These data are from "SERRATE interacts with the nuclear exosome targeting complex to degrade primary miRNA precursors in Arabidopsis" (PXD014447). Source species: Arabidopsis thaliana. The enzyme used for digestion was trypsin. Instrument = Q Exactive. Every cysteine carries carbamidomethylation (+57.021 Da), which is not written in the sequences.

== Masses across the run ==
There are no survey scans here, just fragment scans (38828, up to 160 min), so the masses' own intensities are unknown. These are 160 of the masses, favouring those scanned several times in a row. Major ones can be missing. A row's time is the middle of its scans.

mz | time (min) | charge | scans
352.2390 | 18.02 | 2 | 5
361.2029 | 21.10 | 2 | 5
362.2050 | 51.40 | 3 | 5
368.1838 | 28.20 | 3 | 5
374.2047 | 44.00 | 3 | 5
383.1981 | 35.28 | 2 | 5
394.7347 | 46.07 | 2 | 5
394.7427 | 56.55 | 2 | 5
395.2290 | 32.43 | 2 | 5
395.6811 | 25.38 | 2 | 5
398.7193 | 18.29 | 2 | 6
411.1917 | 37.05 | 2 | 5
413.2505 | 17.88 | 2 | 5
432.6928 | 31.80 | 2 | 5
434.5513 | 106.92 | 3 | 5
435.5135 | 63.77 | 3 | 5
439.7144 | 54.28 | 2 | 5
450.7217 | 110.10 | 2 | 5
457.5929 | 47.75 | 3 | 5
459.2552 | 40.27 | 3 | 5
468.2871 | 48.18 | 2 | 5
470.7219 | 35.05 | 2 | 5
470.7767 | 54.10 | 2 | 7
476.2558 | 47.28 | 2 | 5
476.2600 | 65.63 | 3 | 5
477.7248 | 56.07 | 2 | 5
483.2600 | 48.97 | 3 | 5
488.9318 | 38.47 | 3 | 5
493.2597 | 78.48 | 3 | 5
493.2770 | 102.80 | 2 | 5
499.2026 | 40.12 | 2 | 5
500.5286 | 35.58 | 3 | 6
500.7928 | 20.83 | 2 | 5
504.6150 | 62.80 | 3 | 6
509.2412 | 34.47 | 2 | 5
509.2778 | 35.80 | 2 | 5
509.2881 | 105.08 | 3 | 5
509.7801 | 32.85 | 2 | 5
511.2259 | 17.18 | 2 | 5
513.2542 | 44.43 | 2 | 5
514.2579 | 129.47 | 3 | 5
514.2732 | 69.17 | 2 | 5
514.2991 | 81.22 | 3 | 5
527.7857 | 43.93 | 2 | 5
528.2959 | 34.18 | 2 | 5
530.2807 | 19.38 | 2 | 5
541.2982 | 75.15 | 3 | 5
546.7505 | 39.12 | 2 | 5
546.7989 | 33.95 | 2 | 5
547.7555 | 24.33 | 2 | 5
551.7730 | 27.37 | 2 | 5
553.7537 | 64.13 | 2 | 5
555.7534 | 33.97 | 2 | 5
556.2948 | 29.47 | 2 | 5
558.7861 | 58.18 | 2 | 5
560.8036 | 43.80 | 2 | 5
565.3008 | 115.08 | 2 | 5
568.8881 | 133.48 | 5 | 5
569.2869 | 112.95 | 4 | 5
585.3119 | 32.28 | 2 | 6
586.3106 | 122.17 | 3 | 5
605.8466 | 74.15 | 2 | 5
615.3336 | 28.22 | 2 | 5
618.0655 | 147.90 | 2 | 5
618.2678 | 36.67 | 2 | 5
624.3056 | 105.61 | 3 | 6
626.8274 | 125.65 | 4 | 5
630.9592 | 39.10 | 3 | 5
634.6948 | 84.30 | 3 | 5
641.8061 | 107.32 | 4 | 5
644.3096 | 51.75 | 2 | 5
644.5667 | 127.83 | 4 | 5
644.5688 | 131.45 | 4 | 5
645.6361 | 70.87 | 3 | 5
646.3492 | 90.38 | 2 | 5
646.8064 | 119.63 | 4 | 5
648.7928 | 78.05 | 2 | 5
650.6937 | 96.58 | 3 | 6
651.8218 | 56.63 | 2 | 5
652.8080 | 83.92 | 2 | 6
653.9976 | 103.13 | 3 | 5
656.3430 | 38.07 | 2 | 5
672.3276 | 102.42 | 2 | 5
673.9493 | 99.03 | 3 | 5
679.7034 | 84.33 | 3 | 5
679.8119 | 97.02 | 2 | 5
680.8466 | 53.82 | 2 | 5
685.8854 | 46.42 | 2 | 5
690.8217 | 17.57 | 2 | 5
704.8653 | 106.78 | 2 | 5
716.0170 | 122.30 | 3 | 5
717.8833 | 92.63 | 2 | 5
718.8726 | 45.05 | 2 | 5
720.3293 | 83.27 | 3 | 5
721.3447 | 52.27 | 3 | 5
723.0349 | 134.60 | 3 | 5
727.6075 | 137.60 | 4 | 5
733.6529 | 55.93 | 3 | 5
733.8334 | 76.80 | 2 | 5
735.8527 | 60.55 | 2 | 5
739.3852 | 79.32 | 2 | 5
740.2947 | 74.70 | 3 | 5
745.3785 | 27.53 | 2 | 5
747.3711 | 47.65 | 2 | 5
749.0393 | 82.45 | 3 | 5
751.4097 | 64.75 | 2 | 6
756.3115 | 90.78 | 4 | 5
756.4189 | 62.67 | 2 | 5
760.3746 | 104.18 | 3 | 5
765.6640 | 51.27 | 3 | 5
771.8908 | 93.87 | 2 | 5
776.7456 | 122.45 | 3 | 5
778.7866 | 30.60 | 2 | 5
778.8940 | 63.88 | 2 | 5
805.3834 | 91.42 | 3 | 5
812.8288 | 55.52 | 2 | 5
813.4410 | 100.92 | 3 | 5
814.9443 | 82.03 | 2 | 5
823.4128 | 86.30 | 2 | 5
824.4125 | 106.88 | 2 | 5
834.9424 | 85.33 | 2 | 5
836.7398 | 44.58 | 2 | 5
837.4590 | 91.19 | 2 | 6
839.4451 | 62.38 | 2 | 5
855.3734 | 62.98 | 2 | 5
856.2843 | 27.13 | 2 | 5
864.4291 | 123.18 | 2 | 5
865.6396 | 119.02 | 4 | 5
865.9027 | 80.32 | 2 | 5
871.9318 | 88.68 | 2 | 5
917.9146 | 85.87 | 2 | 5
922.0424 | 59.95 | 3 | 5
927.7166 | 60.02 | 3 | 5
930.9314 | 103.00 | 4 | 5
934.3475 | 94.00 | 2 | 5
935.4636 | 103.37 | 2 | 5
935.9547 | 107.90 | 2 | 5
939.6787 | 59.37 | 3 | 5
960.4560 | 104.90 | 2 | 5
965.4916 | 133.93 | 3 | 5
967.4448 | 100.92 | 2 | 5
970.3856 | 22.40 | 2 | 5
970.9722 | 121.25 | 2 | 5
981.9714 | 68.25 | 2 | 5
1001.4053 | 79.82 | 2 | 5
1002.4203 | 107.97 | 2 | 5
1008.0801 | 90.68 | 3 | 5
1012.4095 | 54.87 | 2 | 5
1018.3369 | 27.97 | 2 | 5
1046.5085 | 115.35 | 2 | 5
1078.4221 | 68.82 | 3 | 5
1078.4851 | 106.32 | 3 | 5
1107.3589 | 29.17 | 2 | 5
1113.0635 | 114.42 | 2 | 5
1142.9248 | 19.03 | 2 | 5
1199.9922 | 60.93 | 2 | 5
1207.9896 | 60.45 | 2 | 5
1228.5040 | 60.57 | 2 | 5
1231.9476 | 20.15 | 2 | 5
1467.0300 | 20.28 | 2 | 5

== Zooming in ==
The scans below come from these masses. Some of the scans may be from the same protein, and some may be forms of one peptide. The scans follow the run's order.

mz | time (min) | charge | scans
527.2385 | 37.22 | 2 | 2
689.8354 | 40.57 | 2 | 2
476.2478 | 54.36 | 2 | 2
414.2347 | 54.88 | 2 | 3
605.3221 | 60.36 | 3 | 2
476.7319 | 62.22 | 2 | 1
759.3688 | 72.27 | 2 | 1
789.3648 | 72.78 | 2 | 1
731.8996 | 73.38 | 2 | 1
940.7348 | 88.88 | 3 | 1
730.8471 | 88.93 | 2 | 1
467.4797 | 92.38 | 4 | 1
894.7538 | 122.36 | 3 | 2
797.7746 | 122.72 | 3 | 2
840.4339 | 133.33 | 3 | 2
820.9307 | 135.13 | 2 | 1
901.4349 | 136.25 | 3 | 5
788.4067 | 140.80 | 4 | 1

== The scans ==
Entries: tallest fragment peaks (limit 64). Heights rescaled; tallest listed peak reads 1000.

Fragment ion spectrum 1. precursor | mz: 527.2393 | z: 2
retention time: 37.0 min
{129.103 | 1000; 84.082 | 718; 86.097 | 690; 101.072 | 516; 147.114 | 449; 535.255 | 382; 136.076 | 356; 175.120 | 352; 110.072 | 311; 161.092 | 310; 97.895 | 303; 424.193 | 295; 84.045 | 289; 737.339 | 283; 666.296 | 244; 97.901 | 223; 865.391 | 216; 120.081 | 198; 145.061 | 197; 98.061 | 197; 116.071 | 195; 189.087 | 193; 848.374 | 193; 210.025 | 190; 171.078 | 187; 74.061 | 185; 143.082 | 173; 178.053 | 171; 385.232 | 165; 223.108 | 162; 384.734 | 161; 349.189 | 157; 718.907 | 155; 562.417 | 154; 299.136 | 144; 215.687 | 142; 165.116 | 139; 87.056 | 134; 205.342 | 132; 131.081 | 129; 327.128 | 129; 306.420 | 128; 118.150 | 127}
Peaks accounted for: 74.061 -> imm(T); 84.045 -> imm(E-H2O); 84.082 -> imm(K-NH3); 101.072 -> imm(Q); 129.103 -> y1-H2O; 147.114 -> y1; 161.092 -> a2; 171.078 -> b2-H2O; 189.087 -> b2; 299.136 -> b3-H2O; 349.189 -> y3; 424.193 -> y8-H2O^2+; 535.255 -> y5; 666.296 -> y6; 737.339 -> y7; 865.391 -> y8
Call: STQAMGEAMK, secure
Protein: Vacuolar protein sorting-associated protein 2 homolog 1 (VPS2.1, Q9SKI2)

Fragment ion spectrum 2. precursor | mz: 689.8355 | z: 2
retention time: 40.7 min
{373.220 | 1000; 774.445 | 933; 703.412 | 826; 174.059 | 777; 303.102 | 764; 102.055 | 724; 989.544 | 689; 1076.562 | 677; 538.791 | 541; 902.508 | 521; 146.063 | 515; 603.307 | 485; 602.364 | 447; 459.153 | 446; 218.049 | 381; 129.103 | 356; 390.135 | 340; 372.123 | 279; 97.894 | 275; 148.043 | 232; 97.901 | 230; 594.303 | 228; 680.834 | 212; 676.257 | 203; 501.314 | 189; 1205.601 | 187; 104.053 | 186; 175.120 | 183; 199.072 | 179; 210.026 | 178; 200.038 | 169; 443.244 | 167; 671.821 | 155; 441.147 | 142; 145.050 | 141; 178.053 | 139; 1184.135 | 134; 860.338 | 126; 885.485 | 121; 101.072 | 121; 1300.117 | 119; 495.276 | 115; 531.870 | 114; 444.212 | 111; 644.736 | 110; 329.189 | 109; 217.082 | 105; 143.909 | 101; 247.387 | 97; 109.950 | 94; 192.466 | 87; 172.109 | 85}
Peaks accounted for: 101.072 -> imm(Q); 102.055 -> imm(E); 104.053 -> imm(M); 146.063 -> a1; 174.059 -> b1; 175.120 -> y1; 199.072 -> internal-ES-H2O; 217.082 -> internal-ES; 303.102 -> b2; 372.123 -> b3-H2O; 373.220 -> y3; 390.135 -> b3; 443.244 -> y8-NH3^2+; 459.153 -> b4-H2O; 495.276 -> y9^2+; 501.314 -> y4; 538.791 -> y10^2+; 594.303 -> y11-H2O^2+; 602.364 -> y5; 603.307 -> y11^2+; 676.257 -> b6; 680.834 -> precursor-H2O^2+; 703.412 -> y6; 774.445 -> y7; 860.338 -> b8-H2O; 885.485 -> y8-NH3; 902.508 -> y8; 989.544 -> y9; 1076.562 -> y10; 1205.601 -> y11
Call: [Acetyl]-MESSQATTKPTR, secure
Protein: Probable histone H2A.5 (At5g27670, Q94F49)

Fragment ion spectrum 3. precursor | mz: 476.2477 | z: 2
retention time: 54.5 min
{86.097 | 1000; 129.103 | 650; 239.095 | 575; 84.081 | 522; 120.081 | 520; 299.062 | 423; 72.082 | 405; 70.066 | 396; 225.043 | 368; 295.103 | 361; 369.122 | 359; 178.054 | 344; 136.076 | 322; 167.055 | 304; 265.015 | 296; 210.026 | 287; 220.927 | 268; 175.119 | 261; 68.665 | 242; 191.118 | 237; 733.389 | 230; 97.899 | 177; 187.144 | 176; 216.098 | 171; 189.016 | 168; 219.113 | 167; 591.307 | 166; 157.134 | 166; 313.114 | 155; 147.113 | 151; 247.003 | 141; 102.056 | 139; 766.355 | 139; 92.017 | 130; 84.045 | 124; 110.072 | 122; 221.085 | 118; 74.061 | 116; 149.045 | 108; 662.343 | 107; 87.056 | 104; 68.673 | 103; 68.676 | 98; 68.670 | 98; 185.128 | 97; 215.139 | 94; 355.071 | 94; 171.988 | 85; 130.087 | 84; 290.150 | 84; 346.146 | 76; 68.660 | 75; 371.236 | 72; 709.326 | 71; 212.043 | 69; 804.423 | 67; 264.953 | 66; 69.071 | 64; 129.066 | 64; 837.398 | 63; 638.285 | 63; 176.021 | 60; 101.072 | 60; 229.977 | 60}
Peaks accounted for: 84.045 -> imm(E-H2O); 86.097 -> imm(L/I); 102.056 -> imm(E); 120.081 -> imm(F); 175.119 -> y1; 191.118 -> a2; 219.113 -> b2; 290.150 -> b3; 591.307 -> y5; 662.343 -> y6; 733.389 -> y7; 804.423 -> y8
Call: FAAASESLR, secure
Protein: DExH-box ATP-dependent RNA helicase DExH10 (HEN2, Q9ZVW2)

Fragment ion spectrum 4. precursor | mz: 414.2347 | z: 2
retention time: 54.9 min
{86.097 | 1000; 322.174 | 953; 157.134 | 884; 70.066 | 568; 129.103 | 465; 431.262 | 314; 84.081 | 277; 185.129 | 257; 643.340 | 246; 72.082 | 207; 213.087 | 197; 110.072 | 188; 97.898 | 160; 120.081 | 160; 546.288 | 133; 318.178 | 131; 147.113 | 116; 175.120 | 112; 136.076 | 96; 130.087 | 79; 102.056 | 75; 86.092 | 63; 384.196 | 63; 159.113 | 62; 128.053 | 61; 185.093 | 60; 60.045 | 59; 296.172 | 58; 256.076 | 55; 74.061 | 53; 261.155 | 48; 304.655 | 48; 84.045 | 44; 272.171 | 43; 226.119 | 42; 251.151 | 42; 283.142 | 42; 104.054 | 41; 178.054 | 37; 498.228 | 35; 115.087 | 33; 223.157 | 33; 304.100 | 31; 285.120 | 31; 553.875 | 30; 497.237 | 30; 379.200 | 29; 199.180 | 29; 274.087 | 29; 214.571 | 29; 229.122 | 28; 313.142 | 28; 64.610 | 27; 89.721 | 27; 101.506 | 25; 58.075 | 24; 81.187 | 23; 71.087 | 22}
Peaks accounted for: 70.066 -> imm(P); 84.081 -> imm(K-NH3); 86.097 -> imm(L/I); 129.103 -> y1-H2O; 130.087 -> y1-NH3; 147.113 -> y1; 157.134 -> a2; 185.093 -> internal-PD-CO; 185.129 -> b2; 213.087 -> internal-PD; 261.155 -> y2; 318.178 -> y3; 322.174 -> y6^2+; 379.200 -> b4-H2O; 431.262 -> y4; 497.237 -> internal-PDIGN; 546.288 -> y5; 643.340 -> y6
Call: ALPDIGNK, secure
Protein: DExH-box ATP-dependent RNA helicase DExH10 (HEN2, Q9ZVW2)

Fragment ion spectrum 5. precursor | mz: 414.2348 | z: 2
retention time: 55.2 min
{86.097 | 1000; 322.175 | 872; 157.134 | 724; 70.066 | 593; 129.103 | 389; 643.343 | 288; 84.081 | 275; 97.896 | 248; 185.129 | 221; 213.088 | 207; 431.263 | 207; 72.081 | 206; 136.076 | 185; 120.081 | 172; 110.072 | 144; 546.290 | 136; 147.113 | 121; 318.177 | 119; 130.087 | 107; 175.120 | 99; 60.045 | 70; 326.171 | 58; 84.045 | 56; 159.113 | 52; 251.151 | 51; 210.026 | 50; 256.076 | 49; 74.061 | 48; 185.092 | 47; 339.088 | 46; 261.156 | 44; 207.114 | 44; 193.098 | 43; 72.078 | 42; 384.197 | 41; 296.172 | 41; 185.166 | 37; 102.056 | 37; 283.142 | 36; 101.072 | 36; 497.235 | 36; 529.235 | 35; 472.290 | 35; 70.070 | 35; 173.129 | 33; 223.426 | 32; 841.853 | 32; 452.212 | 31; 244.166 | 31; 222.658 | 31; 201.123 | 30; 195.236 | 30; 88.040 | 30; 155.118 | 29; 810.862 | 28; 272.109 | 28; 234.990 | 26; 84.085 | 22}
The same precursor as scan 4 and at about the same time. Shared peaks include that scan's b2, y1, y2, y3, y4, y5, y6 and y6^2+.
Peaks accounted for: 70.066 -> imm(P); 84.081 -> imm(K-NH3); 86.097 -> imm(L/I); 88.040 -> imm(D); 129.103 -> y1-H2O; 130.087 -> y1-NH3; 147.113 -> y1; 157.134 -> a2; 185.092 -> internal-PD-CO; 185.129 -> b2; 213.088 -> internal-PD; 261.156 -> y2; 318.177 -> y3; 322.175 -> y6^2+; 326.171 -> internal-LPD; 431.263 -> y4; 497.235 -> internal-PDIGN; 546.290 -> y5; 643.343 -> y6
Call: ALPDIGNK, secure
Protein: DExH-box ATP-dependent RNA helicase DExH10 (HEN2, Q9ZVW2)

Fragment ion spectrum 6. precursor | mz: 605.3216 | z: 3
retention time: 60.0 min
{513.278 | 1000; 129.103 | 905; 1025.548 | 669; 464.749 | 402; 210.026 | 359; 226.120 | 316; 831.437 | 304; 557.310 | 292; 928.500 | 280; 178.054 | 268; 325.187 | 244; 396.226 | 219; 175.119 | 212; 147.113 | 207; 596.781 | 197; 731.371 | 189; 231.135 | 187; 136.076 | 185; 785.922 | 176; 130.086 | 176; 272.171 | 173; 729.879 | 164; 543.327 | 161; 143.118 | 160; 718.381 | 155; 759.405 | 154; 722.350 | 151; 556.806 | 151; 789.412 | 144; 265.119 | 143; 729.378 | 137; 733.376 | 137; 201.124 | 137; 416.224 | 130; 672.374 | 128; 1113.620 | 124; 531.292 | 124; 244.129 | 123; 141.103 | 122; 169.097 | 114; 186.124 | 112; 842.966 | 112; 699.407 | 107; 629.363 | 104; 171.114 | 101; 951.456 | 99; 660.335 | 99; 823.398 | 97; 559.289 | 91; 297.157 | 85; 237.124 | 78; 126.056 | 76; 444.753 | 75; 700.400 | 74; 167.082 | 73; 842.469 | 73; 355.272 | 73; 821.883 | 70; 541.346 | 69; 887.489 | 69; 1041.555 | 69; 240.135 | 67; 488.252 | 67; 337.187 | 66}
Peaks accounted for: -
Call: unidentified

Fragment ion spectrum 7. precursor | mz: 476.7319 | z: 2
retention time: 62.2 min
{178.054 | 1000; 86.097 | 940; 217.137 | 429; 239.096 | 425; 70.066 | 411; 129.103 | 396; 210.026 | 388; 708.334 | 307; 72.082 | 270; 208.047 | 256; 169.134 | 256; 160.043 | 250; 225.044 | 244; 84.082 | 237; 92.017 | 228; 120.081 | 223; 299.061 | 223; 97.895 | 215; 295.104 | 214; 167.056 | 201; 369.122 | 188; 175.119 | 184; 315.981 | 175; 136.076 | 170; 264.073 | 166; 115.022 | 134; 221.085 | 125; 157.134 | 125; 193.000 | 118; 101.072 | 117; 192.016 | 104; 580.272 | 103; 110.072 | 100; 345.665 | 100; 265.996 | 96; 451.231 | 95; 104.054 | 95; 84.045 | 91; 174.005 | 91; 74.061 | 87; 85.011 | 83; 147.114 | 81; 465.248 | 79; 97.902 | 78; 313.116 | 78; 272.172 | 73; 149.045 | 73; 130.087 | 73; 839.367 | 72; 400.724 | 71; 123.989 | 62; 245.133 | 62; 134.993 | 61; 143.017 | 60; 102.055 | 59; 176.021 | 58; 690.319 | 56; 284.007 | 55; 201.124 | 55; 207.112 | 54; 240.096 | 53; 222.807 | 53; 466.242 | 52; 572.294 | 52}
Peaks accounted for: 84.045 -> imm(E-H2O); 86.097 -> imm(L/I); 101.072 -> imm(Q); 102.055 -> imm(E); 104.054 -> imm(M); 120.081 -> imm(F); 175.119 -> y1; 217.137 -> a2; 245.133 -> b2; 345.665 -> y5-H2O^2+; 451.231 -> y3; 580.272 -> y4; 690.319 -> y5-H2O; 708.334 -> y5; 839.367 -> y6
Call: IMQEFER, secure
Protein: Vacuolar protein sorting-associated protein 2 homolog 1 (VPS2.1, Q9SKI2)

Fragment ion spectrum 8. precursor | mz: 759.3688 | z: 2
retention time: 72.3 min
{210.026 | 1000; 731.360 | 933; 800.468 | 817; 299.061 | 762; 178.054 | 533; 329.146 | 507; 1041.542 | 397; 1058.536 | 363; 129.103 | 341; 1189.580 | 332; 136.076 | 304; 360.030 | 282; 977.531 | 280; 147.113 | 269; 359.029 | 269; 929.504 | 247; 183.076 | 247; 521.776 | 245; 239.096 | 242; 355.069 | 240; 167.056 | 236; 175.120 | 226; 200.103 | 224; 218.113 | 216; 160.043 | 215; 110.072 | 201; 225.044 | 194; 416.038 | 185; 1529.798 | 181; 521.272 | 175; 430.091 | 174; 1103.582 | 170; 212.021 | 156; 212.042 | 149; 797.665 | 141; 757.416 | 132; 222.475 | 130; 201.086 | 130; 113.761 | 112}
Peaks accounted for: 175.120 -> y1; 183.076 -> b2-H2O; 201.086 -> b2; 329.146 -> b3; 521.272 -> y9-NH3^2+; 800.468 -> y7; 929.504 -> y8; 1041.542 -> y9-NH3; 1058.536 -> y9; 1189.580 -> y10
Call: [Acetyl]-SAQMEEPETLGKR, probable
Protein: DExH-box ATP-dependent RNA helicase DExH10 (HEN2, Q9ZVW2)

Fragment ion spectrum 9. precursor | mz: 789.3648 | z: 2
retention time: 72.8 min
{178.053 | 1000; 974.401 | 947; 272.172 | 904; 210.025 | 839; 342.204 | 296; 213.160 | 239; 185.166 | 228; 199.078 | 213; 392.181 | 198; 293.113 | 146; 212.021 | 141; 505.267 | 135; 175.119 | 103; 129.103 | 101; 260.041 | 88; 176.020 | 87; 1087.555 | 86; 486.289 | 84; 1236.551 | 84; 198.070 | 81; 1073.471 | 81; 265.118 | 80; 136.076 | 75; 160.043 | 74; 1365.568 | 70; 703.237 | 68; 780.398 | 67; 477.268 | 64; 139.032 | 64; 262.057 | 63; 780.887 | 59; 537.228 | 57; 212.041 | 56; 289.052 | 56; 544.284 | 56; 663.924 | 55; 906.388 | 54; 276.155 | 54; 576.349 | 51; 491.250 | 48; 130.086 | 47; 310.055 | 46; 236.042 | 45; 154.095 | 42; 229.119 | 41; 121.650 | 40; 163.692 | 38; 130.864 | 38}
Peaks accounted for: 136.076 -> imm(Y); 175.119 -> y1; 185.166 -> a2; 213.160 -> b2; 229.119 -> internal-VE; 265.118 -> internal-EY-CO; 272.172 -> y2; 293.113 -> internal-EY; 342.204 -> b3; 392.181 -> internal-VEY; 477.268 -> a4; 491.250 -> internal-VEYV; 505.267 -> b4; 703.237 -> internal-PENSCD; 974.401 -> y8; 1073.471 -> y9; 1365.568 -> y11
Call: IVEYVPENSCDPR, secure
Protein: Acetyl-CoA carboxylase 1 (ACC1, Q38970)

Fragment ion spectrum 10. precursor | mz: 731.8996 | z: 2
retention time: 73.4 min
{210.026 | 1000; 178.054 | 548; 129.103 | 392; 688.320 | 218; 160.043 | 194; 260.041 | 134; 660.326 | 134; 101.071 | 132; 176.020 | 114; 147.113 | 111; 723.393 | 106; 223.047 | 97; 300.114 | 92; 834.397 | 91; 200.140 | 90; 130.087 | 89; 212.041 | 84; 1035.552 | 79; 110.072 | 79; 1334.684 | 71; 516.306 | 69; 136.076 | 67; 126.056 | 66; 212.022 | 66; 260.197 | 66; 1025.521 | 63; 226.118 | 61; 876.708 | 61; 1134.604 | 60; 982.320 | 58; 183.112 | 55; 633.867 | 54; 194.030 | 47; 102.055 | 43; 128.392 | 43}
Peaks accounted for: 101.071 -> imm(Q); 102.055 -> imm(E); 129.103 -> y1-H2O; 130.087 -> y1-NH3; 136.076 -> imm(Y); 147.113 -> y1; 183.112 -> b2-NH3; 200.140 -> b2; 260.197 -> y2; 516.306 -> y4; 688.320 -> b6-NH3; 723.393 -> precursor-NH3^2+; 834.397 -> b7; 1035.552 -> y8; 1134.604 -> y9; 1334.684 -> y11
Call: KAEVNYEIQQLK, secure
Protein: DExH-box ATP-dependent RNA helicase DExH10 (HEN2, Q9ZVW2)

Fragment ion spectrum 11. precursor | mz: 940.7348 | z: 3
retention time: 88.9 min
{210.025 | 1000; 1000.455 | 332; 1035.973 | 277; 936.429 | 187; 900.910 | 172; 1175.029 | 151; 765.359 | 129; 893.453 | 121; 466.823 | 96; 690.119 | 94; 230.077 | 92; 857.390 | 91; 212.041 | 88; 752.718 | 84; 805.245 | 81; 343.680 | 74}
Peaks accounted for: 230.077 -> b2; 765.359 -> y7; 857.390 -> y16^2+; 893.453 -> y8; 900.910 -> y17^2+; 936.429 -> y18^2+; 1000.455 -> y20^2+; 1035.973 -> y21^2+; 1175.029 -> y23^2+
Call: DNNQDYAGAASGGGGYWQDKANYGQGR, probable
Protein: Eukaryotic translation initiation factor 3 subunit C (TIF3C1, O49160)

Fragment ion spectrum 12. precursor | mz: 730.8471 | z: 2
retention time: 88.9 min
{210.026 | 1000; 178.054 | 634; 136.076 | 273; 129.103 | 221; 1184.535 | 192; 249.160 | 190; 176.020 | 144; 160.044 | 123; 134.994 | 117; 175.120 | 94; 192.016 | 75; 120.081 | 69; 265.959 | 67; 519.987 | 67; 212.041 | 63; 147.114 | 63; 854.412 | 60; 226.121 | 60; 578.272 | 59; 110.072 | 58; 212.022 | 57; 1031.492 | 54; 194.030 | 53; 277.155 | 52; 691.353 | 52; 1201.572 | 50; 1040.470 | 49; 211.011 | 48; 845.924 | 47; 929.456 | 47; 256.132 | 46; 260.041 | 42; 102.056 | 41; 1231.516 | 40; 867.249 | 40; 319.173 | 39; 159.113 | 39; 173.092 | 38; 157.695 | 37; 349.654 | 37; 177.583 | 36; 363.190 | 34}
Peaks accounted for: 102.056 -> imm(E); 136.076 -> imm(Y); 175.120 -> y1; 249.160 -> a2; 277.155 -> b2; 319.173 -> y3; 578.272 -> y5; 691.353 -> y6; 854.412 -> y7; 1040.470 -> y9; 1184.535 -> y11
Call: YIGSGEYIQMSGR, secure
Protein: DExH-box ATP-dependent RNA helicase DExH10 (HEN2, Q9ZVW2)

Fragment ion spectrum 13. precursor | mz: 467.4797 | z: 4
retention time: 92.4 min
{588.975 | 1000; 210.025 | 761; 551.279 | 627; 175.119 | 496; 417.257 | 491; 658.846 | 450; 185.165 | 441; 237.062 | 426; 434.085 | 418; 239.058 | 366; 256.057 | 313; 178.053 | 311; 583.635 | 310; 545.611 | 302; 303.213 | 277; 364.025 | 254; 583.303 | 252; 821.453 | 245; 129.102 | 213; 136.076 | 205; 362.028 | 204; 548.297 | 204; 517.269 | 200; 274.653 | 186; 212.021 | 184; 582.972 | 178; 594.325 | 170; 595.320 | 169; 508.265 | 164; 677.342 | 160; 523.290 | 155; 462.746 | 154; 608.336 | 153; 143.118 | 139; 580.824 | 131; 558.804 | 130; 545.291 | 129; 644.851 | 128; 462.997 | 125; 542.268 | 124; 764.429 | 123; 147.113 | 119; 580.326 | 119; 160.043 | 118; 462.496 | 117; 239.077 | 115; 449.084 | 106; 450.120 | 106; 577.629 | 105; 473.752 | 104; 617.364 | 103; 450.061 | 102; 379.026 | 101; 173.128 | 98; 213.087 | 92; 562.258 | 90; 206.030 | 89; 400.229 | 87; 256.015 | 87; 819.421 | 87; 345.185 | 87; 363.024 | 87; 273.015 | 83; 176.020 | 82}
Peaks accounted for: -
Call: not identified

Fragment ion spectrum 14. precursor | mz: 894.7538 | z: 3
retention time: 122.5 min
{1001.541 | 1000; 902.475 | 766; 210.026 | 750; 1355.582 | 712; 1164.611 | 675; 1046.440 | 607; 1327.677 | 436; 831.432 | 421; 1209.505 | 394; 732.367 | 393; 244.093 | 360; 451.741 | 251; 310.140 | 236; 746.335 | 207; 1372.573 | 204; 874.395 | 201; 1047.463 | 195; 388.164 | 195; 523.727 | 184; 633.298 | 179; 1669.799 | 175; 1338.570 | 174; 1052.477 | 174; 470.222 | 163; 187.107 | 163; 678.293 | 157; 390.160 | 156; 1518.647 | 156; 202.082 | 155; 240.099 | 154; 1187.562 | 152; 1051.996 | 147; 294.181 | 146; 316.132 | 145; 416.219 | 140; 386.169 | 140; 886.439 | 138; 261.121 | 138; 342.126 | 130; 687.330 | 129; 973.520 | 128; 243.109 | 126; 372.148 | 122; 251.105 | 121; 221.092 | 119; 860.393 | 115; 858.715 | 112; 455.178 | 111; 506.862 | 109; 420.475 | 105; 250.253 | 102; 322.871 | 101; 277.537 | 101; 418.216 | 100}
Peaks accounted for: 221.092 -> internal-YG; 244.093 -> internal-NE; 261.121 -> internal-YP; 310.140 -> y3; 416.219 -> b8^2+; 451.741 -> b9^2+; 470.222 -> internal-PEDK; 633.298 -> b6; 678.293 -> y12^2+; 732.367 -> b7; 746.335 -> internal-PEDKFE; 831.432 -> b8; 902.475 -> b9; 1001.541 -> b10; 1164.611 -> b11; 1327.677 -> b12; 1338.570 -> y12-NH3; 1355.582 -> y12; 1518.647 -> y13
Call: KFGGNEVVAVYYPEDKFEQGDYGA, probable
Protein: Splicing factor U2af large subunit A (U2AF65A, O23212)

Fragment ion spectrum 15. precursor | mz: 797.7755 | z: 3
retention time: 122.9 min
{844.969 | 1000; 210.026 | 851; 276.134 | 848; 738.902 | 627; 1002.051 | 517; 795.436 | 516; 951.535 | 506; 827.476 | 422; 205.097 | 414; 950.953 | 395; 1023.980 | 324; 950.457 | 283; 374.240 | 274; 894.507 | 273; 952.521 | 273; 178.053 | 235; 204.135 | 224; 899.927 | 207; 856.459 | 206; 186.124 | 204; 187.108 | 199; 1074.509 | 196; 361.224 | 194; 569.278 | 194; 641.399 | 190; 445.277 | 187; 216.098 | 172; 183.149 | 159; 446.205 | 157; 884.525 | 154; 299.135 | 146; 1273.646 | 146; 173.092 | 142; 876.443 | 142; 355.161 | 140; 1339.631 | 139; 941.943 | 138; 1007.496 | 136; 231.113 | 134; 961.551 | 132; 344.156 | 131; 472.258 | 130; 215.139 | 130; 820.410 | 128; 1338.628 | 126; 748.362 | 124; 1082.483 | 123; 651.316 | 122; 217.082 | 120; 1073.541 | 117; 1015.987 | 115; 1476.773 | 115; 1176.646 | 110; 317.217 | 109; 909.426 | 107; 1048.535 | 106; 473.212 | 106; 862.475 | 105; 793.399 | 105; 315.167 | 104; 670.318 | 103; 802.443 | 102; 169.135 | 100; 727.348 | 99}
Peaks accounted for: 186.124 -> y2-H2O; 187.108 -> y2-NH3; 204.135 -> y2; 205.097 -> b2; 215.139 -> internal-LT; 216.098 -> internal-TN; 276.134 -> b3; 315.167 -> internal-TNV; 317.217 -> y3; 374.240 -> y4; 445.277 -> y5; 472.258 -> b5-H2O; 641.399 -> y7; 738.902 -> y15^2+; 795.436 -> y16^2+; 802.443 -> b8; 844.969 -> y17^2+; 894.507 -> y18^2+; 951.535 -> y19^2+; 1002.051 -> y20^2+; 1476.773 -> y15
Call: FGALTNVVIPRPSPN[Deamidated]GEPVAGLGK, probable
Protein: Splicing factor U2af large subunit A (U2AF65A, O23212)

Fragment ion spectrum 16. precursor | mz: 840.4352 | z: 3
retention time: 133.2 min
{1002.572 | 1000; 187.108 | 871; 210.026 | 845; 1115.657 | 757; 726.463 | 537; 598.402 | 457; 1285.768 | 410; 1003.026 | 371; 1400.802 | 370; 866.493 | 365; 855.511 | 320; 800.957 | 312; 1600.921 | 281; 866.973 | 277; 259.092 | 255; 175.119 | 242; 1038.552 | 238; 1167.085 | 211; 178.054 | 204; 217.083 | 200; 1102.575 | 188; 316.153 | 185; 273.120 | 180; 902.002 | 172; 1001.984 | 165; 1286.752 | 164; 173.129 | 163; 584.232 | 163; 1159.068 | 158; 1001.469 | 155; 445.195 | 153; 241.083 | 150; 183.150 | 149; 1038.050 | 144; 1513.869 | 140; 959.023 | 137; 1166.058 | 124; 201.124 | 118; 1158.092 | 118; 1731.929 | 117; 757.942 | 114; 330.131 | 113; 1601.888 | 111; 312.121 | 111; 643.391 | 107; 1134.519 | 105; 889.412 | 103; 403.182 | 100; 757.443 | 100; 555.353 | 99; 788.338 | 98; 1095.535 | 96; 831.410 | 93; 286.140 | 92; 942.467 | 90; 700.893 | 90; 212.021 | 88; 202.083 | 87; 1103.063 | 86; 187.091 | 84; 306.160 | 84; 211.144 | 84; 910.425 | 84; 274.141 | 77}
Peaks accounted for: 173.129 -> internal-SL-CO; 175.119 -> y1; 187.108 -> b2; 201.124 -> internal-SL; 202.083 -> internal-SN; 241.083 -> internal-EE-H2O; 259.092 -> internal-EE; 273.120 -> internal-ASN; 286.140 -> internal-LDG; 312.121 -> internal-EEA-H2O; 316.153 -> b3; 330.131 -> internal-EEA; 445.195 -> b4; 598.402 -> y5; 643.391 -> y12^2+; 700.893 -> y13^2+; 726.463 -> y7; 757.443 -> y14^2+; 757.942 -> y14^2+ iso1; 788.338 -> b8; 800.957 -> y15^2+; 855.511 -> y8; 866.493 -> y16^2+; 902.002 -> y17^2+; 959.023 -> y18^2+; 1002.572 -> y9; 1038.050 -> y20^2+; 1038.552 -> y20^2+ iso1; 1102.575 -> y21^2+; 1115.657 -> y10; 1158.092 -> y22-H2O^2+; 1167.085 -> y22^2+; 1285.768 -> y12; 1400.802 -> y13; 1513.869 -> y14; 1600.921 -> y15; 1731.929 -> y16
Call: SVEEASNAMSLDGIIFEGAPVKVR, secure
Protein: Splicing factor U2af large subunit A (U2AF65A, O23212)

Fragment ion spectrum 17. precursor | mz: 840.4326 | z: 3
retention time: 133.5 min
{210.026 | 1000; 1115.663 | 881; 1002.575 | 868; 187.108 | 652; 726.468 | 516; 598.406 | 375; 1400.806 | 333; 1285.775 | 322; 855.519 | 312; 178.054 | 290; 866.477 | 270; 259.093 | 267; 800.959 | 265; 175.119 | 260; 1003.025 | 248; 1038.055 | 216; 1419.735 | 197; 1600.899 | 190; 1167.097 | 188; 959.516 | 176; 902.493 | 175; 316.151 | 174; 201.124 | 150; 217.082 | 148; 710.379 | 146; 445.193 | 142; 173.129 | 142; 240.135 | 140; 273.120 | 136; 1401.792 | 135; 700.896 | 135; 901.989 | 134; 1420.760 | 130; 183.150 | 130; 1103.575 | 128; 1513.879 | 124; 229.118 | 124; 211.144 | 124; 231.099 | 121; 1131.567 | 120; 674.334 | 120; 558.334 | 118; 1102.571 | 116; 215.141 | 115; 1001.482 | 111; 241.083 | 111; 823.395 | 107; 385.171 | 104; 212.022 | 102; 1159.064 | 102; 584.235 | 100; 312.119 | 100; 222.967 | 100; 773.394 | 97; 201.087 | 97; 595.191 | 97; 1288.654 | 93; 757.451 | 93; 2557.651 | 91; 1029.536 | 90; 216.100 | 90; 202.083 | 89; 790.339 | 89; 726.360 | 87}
The same precursor as scan 16 and at about the same time. Recurring here: that scan's y14^2+, y15, y15^2+, y16^2+, y17^2+, y20^2+, y21^2+ and y22^2+.
Peaks accounted for: 173.129 -> internal-SL-CO; 175.119 -> y1; 187.108 -> b2; 201.087 -> internal-EA; 201.124 -> internal-SL; 202.083 -> internal-SN; 229.118 -> internal-VE; 231.099 -> internal-EE-CO; 241.083 -> internal-EE-H2O; 259.093 -> internal-EE; 273.120 -> internal-ASN; 316.151 -> b3; 445.193 -> b4; 558.334 -> y10^2+; 598.406 -> y5; 700.896 -> y13^2+; 726.468 -> y7; 757.451 -> y14^2+; 800.959 -> y15^2+; 855.519 -> y8; 866.477 -> y16^2+; 901.989 -> y17^2+; 902.493 -> y17^2+ iso1; 1002.575 -> y9; 1029.536 -> y20-NH3^2+; 1038.055 -> y20^2+; 1102.571 -> y21^2+; 1115.663 -> y10; 1167.097 -> y22^2+; 1285.775 -> y12; 1400.806 -> y13; 1513.879 -> y14; 1600.899 -> y15
Call: SVEEASNAMSLDGIIFEGAPVKVR, secure
Protein: Splicing factor U2af large subunit A (U2AF65A, O23212)

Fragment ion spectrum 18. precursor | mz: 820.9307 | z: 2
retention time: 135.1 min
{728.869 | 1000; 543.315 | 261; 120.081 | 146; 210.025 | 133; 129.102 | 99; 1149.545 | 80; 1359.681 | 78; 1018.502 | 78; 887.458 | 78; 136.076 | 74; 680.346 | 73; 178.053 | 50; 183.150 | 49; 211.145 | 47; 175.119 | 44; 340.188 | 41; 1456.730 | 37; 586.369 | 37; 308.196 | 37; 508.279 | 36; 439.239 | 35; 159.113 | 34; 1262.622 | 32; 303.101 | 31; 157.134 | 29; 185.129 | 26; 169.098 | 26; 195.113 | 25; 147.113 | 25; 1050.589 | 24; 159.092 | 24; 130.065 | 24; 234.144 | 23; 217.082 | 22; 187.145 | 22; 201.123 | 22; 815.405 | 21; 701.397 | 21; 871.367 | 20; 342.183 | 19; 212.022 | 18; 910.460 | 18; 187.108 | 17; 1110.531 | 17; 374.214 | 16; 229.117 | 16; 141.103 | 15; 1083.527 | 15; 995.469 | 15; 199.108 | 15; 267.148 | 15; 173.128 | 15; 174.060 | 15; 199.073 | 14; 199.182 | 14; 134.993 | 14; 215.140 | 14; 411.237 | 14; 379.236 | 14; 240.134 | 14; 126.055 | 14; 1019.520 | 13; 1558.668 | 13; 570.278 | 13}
Peaks accounted for: 157.134 -> a2; 175.119 -> y1; 183.150 -> internal-IP-CO; 185.129 -> b2; 195.113 -> internal-PP; 211.145 -> internal-IP; 308.196 -> internal-IPP; 342.183 -> internal-PLM; 374.214 -> y4; 379.236 -> b4; 439.239 -> internal-PPLM; 570.278 -> internal-PPLMM; 586.369 -> y6; 680.346 -> y13^2+; 701.397 -> y7; 728.869 -> y14^2+; 887.458 -> y9; 1018.502 -> y10; 1149.545 -> y11; 1262.622 -> y12; 1359.681 -> y13; 1456.730 -> y14
Call: AIPPLMMGEDVLGAAR, secure
Protein: DEAD-box ATP-dependent RNA helicase 27 (RH27, Q9SB89)

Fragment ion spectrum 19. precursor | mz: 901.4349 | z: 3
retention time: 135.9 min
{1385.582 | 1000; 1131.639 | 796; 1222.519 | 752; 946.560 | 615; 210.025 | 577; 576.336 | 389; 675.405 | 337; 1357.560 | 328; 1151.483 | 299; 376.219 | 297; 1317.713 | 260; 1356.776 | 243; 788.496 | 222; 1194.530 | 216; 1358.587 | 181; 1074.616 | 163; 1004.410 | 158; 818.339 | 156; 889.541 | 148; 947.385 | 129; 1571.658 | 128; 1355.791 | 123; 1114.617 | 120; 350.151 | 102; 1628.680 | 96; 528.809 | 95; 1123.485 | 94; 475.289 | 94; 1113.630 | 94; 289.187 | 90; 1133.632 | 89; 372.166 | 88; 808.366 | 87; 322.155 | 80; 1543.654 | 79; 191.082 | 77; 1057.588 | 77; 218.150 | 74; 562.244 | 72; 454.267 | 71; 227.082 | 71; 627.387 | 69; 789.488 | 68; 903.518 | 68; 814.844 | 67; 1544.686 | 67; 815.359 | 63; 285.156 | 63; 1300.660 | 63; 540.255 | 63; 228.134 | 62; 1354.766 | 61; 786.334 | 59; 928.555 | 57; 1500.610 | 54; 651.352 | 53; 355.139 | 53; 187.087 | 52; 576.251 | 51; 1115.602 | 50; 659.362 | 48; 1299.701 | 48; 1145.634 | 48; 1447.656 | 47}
Peaks accounted for: -
Call: no peptide assigned

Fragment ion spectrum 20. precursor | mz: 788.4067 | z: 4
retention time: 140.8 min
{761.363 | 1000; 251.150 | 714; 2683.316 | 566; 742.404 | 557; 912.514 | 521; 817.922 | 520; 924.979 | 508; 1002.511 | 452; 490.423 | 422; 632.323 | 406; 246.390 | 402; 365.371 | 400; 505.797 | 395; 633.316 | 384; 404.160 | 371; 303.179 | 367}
Peaks accounted for: 251.150 -> b2; 632.323 -> y5; 761.363 -> y6; 817.922 -> b14^2+; 924.979 -> b16^2+; 1002.511 -> y8
Call: LHPVKDMNIQDTEIVDLVSQIEEVEQK with an M+1 precursor, uncertain
Protein: DExH-box ATP-dependent RNA helicase DExH10 (HEN2, Q9ZVW2), if the peptide is right

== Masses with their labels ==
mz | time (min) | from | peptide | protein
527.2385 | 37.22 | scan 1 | STQAMGEAMK | VPS2.1
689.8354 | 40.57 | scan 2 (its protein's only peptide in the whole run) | [Acetyl]-MESSQATTKPTR | At5g27670 (rests on one peptide)
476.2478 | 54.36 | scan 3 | FAAASESLR | HEN2
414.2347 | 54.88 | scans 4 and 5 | ALPDIGNK | HEN2
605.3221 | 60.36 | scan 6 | unlabelled | -
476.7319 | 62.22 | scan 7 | IMQEFER | VPS2.1
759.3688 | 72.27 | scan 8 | [Acetyl]-SAQMEEPETLGKR | HEN2
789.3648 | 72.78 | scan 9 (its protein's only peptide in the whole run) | IVEYVPENSCDPR | ACC1 (rests on one peptide)
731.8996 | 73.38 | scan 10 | KAEVNYEIQQLK | HEN2
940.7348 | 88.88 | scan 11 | DNNQDYAGAASGGGGYWQDKANYGQGR | TIF3C1
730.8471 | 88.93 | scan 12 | YIGSGEYIQMSGR | HEN2
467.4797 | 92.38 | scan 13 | unlabelled | -
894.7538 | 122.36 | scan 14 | KFGGNEVVAVYYPEDKFEQGDYGA | U2AF65A
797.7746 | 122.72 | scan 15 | FGALTNVVIPRPSPN[Deamidated]GEPVAGLGK | U2AF65A
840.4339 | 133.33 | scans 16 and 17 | SVEEASNAMSLDGIIFEGAPVKVR | U2AF65A
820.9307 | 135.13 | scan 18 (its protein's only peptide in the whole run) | AIPPLMMGEDVLGAAR | RH27 (rests on one peptide)
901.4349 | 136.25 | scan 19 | unlabelled | -
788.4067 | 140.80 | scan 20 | LHPVKDMNIQDTEIVDLVSQIEEVEQK with an M+1 precursor (uncertain) | HEN2, if the peptide is right

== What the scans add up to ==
- Scans 1 and 7: 2 peptides of Vacuolar protein sorting-associated protein 2 homolog 1 (VPS2.1, Q9SKI2). These scans cover residues 96-105 and 126-132 of its 225 residues.
- Scans 3, 4, 5, 8, 10 and 12: 5 peptides of DExH-box ATP-dependent RNA helicase DExH10 (HEN2, Q9ZVW2). These scans cover residues 2-14, 461-473, 549-556, 777-788 and 976-984 of its 995 residues. Scan 20 may belong here too.
- Scans 14, 15, 16 and 17: 3 peptides of Splicing factor U2af large subunit A (U2AF65A, O23212). These scans cover residues 295-318, 505-528 and 550-573 of its 573 residues.